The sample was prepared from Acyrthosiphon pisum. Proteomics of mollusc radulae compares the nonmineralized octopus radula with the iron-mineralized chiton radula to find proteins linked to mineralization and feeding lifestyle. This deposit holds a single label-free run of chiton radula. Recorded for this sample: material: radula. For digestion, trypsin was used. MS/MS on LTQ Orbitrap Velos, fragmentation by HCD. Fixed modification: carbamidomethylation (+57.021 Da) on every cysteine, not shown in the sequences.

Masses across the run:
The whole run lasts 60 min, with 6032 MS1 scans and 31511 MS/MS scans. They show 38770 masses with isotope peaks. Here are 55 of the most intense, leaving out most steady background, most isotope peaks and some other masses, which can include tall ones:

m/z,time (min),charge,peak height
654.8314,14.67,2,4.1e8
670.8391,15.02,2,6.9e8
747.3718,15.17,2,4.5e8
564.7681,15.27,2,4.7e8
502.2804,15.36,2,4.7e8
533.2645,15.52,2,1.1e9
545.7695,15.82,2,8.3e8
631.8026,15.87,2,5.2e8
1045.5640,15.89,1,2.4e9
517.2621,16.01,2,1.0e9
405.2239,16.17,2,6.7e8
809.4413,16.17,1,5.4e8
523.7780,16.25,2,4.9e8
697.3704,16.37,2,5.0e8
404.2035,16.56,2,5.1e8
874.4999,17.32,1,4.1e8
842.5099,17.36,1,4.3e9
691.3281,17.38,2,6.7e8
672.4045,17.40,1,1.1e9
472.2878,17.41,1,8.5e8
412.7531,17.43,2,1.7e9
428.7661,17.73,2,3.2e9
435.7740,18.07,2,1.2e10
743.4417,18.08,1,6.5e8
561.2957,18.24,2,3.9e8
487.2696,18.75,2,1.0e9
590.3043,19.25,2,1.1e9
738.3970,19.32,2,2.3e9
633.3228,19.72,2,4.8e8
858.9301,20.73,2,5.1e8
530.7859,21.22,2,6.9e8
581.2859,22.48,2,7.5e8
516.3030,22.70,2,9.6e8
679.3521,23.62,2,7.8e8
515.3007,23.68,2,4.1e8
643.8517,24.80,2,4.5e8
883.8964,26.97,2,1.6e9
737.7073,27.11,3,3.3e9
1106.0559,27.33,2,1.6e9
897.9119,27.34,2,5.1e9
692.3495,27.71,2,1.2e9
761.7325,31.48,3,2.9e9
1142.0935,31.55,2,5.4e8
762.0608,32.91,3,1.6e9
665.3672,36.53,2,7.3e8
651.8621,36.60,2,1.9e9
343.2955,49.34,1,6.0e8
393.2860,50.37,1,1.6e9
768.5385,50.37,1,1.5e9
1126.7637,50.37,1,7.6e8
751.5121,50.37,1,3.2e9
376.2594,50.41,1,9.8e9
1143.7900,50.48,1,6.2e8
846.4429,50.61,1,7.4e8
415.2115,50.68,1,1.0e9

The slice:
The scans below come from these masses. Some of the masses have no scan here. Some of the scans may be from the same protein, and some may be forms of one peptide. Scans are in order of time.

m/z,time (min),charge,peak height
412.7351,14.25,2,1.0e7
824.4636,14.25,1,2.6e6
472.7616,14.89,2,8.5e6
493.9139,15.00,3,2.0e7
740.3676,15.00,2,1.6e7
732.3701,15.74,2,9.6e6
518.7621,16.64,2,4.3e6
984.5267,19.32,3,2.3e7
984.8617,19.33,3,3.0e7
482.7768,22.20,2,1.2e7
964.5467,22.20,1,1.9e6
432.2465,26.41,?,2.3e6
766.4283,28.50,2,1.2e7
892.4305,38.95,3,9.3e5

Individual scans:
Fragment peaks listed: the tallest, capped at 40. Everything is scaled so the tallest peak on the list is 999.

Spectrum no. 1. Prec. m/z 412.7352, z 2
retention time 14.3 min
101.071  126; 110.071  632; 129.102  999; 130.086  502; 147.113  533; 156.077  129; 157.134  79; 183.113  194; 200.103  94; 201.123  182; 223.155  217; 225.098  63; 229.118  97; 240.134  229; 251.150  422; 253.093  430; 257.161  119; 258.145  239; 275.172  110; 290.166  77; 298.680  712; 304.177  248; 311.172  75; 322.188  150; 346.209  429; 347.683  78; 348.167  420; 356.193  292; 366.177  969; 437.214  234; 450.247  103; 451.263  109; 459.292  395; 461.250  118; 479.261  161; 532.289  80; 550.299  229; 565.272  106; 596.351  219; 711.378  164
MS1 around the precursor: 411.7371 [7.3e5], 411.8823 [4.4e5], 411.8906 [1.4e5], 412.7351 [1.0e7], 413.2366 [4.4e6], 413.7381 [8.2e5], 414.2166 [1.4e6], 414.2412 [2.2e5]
Likeliest peptide: HLDIAQK
Conf.: 98%
Fragment matches: y1 +K = 147.113, y2 +Q = 275.172, y3 +A = 346.209, y4 +I = 459.292, b2 +HL = 251.150, b3 +D = 366.177, b4 +I = 479.261, b4++ = 240.134, b5 +A = 550.299, y1-H2O = 129.102, y1-NH3 = 130.086, y2-H2O = 257.161, y2-NH3 = 258.145, b3-H2O = 348.167, b4-H2O = 461.250, b5-H2O = 532.289, a2 = 223.155, a4 = 451.263, AQ internal = 200.103, LD-CO internal = 201.123, LD internal = 229.118, immonium Q = 101.071, immonium H = 110.071

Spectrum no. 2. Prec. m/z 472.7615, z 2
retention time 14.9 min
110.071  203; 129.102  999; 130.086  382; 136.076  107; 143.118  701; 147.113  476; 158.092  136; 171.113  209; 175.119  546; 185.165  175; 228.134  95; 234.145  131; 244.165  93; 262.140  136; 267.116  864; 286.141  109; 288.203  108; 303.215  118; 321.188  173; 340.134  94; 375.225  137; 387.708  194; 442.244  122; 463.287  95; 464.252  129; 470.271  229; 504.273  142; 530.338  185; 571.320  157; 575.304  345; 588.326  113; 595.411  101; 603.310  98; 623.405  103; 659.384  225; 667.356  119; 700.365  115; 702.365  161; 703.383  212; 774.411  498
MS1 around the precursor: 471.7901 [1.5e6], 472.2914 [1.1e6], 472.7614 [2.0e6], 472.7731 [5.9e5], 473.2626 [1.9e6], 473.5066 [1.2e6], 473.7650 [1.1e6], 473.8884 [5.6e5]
Likeliest peptide: unidentified

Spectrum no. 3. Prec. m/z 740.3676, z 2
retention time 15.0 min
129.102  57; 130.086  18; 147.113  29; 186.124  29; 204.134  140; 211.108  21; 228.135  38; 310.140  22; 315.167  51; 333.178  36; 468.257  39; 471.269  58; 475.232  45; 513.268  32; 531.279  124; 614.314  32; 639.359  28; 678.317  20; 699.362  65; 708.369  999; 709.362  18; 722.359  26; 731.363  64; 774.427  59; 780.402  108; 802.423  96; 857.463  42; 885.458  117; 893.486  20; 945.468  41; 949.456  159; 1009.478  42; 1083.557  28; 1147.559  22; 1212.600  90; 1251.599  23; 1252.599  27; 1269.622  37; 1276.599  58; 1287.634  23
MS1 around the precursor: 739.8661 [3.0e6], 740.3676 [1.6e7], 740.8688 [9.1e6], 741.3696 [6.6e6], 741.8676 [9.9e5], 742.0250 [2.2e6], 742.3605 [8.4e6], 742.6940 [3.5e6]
Likeliest peptide: LSNRPAYM(ox)PTEGK
Conf.: 95%
Other contenders: LNSRPAYM(ox)PTEGK, probability 5%
Fragment matches (best match): y1 +K = 147.113, y2 +G = 204.134, y3 +E = 333.178, y5 +PT = 531.279, y6 +M(ox) = 678.317, y9 +PAY = 1009.478, b3 +LSN = 315.167, b4 +R = 471.269, b6 +PA = 639.359, b7 +Y = 802.423, b8 +M(ox) = 949.456, b8++ = 475.232, b10 +PT = 1147.559, b11 +E = 1276.599, y1-H2O = 129.102, y1-NH3 = 130.086, y2-H2O = 186.124, y5-H2O = 513.268, y6-CH4SO = 614.314, y9-CH4SO = 945.468, b8-CH4SO = 885.458, b10-CH4SO = 1083.557, b11-CH4SO = 1212.600, b12-CH4SO = 1269.622, a7 = 774.427, parent-CH4SO++ = 708.369, parent-H2O++ = 731.363

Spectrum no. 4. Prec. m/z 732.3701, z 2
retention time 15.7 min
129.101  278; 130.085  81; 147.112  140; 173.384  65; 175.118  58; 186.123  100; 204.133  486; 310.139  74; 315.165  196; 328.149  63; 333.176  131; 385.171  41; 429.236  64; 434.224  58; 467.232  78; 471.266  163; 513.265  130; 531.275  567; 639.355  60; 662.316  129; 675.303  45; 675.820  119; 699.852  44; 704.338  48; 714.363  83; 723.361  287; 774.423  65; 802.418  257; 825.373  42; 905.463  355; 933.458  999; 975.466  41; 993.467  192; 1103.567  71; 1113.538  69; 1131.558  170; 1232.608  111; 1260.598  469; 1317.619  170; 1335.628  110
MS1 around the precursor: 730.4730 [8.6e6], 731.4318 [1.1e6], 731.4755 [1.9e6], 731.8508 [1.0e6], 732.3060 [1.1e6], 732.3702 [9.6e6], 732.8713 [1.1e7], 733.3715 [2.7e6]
Compared with scan 3, the neutral mass is about 16.00 Da lighter. The peaks in common include scan 3's b3, b4, b6, b7, y1, y2, y3 and y5. Shifted by that mass, divided by the ion's charge: scan 3's b8 to 933.458, b8++ to 467.232, b10 to 1131.558, b11 to 1260.598, y6 to 662.316.
Likeliest peptide: LSNRPAYMPTEGK
Conf.: 99%
Fragment matches: y1 +K = 147.112, y2 +G = 204.133, y3 +E = 333.176, y4 +T = 434.224, y5 +P = 531.275, y6 +M = 662.316, y7 +Y = 825.373, y9 +PA = 993.467, y12++ +SNR = 675.820, b3 +LSN = 315.165, b4 +R = 471.266, b6 +PA = 639.355, b7 +Y = 802.418, b8 +M = 933.458, b8++ = 467.232, b10 +PT = 1131.558, b11 +E = 1260.598, b12 +G = 1317.619, y1-H2O = 129.101, y1-NH3 = 130.085, y2-H2O = 186.123, y5-H2O = 513.265, b10-H2O = 1113.538, a7 = 774.423, a8 = 905.463, a10 = 1103.567, a11 = 1232.608, parent-H2O++ = 723.361, PTE-H2O internal = 310.139, PTE internal = 328.149, PTEG internal = 385.171

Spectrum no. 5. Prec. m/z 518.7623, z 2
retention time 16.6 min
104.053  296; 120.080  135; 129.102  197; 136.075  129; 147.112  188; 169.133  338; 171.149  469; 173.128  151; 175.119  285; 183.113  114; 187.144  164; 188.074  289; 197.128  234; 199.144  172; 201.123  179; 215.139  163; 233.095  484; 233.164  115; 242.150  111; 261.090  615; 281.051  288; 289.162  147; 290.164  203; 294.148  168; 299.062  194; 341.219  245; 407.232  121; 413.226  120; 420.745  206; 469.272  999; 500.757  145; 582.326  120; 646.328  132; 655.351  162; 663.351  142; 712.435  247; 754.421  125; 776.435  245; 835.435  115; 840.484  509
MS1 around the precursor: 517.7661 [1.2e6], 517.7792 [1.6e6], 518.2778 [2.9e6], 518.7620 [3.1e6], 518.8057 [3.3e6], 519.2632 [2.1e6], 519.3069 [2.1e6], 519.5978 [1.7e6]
Likeliest peptide: MEIQQIM(ox)K
Conf.: 80%
Other contenders: MELQQIM(ox)K, probability 20%
Fragment matches (best match): y1 +K = 147.112, y2 +M(ox) = 294.148, y3 +I = 407.232, y5 +QQ = 663.351, y6 +I = 776.435, b2 +ME = 261.090, y1-H2O = 129.102, y5-NH3 = 646.328, y6-CH4SO = 712.435, a2 = 233.095, immonium M = 104.053

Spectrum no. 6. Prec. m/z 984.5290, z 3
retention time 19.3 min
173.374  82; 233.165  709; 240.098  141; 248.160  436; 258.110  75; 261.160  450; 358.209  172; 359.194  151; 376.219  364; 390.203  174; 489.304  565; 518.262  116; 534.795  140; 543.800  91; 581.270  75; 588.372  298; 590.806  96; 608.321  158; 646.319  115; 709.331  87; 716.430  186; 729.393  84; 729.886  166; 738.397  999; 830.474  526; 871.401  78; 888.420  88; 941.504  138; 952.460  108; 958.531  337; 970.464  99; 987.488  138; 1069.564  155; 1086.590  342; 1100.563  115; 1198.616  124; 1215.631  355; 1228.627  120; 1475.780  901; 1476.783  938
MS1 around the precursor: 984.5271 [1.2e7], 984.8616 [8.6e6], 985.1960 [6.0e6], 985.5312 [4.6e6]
Likeliest peptide: no reliable match

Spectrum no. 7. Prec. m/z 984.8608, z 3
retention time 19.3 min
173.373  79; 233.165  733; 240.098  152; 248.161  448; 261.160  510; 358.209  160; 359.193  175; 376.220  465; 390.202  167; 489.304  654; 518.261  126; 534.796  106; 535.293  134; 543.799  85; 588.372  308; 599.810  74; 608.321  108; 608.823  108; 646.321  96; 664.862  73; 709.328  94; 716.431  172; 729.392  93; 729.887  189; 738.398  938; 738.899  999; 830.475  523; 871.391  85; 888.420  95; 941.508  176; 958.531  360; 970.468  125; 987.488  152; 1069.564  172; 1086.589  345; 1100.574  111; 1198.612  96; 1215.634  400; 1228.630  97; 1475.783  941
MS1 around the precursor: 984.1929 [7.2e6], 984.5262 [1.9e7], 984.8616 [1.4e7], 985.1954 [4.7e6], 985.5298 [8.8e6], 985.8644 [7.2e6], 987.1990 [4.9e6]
Likeliest peptide: no reliable match

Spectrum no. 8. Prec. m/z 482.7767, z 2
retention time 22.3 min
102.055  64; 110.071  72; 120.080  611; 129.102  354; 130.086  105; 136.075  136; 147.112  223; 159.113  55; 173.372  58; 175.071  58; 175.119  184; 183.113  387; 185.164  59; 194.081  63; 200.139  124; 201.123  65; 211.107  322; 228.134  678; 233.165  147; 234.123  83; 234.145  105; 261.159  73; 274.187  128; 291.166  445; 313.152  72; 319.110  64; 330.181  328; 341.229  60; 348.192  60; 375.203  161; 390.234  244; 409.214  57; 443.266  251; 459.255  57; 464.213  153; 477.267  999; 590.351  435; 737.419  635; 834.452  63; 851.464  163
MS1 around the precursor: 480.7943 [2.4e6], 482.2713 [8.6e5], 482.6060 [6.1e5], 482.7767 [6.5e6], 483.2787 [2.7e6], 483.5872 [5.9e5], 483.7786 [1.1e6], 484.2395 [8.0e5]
Likeliest peptide: LNFISVGSK
Conf.: 99%
Fragment matches: y1 +K = 147.112, y2 +S = 234.145, y3 +G = 291.166, y4 +V = 390.234, y5 +S = 477.267, y6 +I = 590.351, y7 +F = 737.419, y8 +N = 851.464, b2 +LN = 228.134, b3 +F = 375.203, y1-H2O = 129.102, y1-NH3 = 130.086, y5-H2O = 459.255, b2-NH3 = 211.107, a2 = 200.139, IS-H2O internal = 183.113, IS internal = 201.123, FI-CO internal = 233.165, FI internal = 261.159, FIS-H2O internal = 330.181, FIS internal = 348.192, immonium F = 120.080

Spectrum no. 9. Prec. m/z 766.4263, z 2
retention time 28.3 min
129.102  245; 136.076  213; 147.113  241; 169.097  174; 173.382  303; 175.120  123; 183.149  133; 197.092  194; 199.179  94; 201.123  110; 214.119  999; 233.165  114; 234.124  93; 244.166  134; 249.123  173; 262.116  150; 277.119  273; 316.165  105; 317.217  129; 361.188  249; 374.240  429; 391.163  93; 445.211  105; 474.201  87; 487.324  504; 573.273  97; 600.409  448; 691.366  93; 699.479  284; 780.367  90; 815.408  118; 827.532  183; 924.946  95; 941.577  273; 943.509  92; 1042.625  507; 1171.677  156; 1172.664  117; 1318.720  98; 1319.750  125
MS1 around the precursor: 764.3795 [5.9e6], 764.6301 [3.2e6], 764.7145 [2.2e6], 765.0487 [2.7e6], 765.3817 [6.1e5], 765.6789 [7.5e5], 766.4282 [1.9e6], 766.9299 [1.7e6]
Likeliest peptide: VNFENQTVILGGIK
Conf.: 98%
Fragment matches: y1 +K = 147.113, y3 +GI = 317.217, y4 +G = 374.240, y5 +L = 487.324, y6 +I = 600.409, y7 +V = 699.479, y10 +NQT = 1042.625, y11 +E = 1171.677, b2 +VN = 214.119, b3 +F = 361.188, y1-H2O = 129.102, b2-NH3 = 197.092, TV internal = 201.123, NF-CO internal = 234.124, FE-CO internal = 249.123, NF internal = 262.116, FE internal = 277.119, NFE internal = 391.163

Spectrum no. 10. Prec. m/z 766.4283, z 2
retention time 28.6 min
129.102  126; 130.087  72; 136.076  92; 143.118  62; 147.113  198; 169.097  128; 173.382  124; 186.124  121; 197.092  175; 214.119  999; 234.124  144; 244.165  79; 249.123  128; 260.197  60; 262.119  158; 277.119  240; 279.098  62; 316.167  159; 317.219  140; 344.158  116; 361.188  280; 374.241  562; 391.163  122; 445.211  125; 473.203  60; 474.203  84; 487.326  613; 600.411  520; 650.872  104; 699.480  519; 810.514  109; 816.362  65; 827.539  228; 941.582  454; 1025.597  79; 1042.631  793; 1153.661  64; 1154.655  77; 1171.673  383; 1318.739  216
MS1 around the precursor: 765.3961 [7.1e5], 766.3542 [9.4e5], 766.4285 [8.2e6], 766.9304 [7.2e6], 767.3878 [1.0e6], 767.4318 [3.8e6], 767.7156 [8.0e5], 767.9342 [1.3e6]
Same precursor as scan 9 and at about the same time. Shared peaks include that scan's y1, y3, y4, y5, y6, y7, y10 and y11.
Likeliest peptide: VNFENQTVILGGIK
Conf.: 90%
Other contenders: VNFENTQVILGGIK, probability 10%
Fragment matches (best match): y1 +K = 147.113, y2 +I = 260.197, y3 +G = 317.219, y4 +G = 374.241, y5 +L = 487.326, y6 +I = 600.411, y7 +V = 699.480, y10 +NQT = 1042.631, y11 +E = 1171.673, y12 +F = 1318.739, b2 +VN = 214.119, b3 +F = 361.188, y1-H2O = 129.102, y1-NH3 = 130.087, y10-NH3 = 1025.597, y11-H2O = 1153.661, y11-NH3 = 1154.655, y12-H2O++ = 650.872, b2-NH3 = 197.092, b3-NH3 = 344.158, b4-NH3 = 473.203, b7-NH3 = 816.362, a2 = 186.124, NF-CO internal = 234.124, FE-CO internal = 249.123, NF internal = 262.119, FE internal = 277.119, NFE internal = 391.163

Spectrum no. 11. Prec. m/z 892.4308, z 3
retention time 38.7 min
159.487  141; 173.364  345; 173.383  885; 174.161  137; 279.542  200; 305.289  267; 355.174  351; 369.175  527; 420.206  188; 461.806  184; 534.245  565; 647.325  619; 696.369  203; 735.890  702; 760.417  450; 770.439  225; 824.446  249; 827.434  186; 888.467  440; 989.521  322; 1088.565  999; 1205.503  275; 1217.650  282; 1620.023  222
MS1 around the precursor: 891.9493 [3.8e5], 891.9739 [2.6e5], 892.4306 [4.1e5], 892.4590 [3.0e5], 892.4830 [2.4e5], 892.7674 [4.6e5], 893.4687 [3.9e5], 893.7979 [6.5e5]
Likeliest peptide: STGDVNVEM(ox)NAAPGVDLTQLLNNMR
Conf.: 90%
Fragment matches: y3 +NMR = 420.206, y4 +N = 534.245, y5 +L = 647.325, y6 +L = 760.417, y7 +Q = 888.467, y8 +T = 989.521, y10 +DL = 1217.650, y13++ +PGV = 735.890, b12 = 1205.503, PGVD internal = 369.175

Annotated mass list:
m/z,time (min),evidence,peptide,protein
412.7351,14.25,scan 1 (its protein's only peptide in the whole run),HLDIAQK,G-protein-signaling modulator 2 (A0A8R2A482) (rests on one peptide)
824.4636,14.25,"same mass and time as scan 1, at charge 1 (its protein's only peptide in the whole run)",HLDIAQK,G-protein-signaling modulator 2 (A0A8R2A482) (rests on one peptide)
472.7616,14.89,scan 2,unassigned,-
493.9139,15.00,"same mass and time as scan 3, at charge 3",LSNRPAYM(ox)PTEGK,"Alpha-actinin, sarcomeric (A0A8R2H357)"
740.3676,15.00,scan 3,LSNRPAYM(ox)PTEGK,"Alpha-actinin, sarcomeric (A0A8R2H357)"
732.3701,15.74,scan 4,LSNRPAYMPTEGK,"Alpha-actinin, sarcomeric (A0A8R2H357)"
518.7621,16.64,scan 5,MEIQQIM(ox)K (I or L uncertain),glutamine--fructose-6-phosphate transaminase (isomerizing) (A0A8R2FB12)
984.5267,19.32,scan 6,unassigned,-
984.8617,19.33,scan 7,unassigned,-
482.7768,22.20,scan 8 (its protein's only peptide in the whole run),LNFISVGSK,Unconventional myosin-VI (A0A8R1W037) (rests on one peptide)
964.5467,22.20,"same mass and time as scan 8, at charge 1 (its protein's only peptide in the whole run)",LNFISVGSK,Unconventional myosin-VI (A0A8R1W037) (rests on one peptide)
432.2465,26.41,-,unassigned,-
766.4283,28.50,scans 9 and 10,VNFENQTVILGGIK,glutamine--fructose-6-phosphate transaminase (isomerizing) (A0A8R2FB12)
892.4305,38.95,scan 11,STGDVNVEM(ox)NAAPGVDLTQLLNNMR,-

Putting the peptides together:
- Scans 5, 9 and 10: 2 peptides of glutamine--fructose-6-phosphate transaminase (isomerizing) (A0A8R2FB12). These scans cover residues 322-329 and 355-368 of its 692 residues.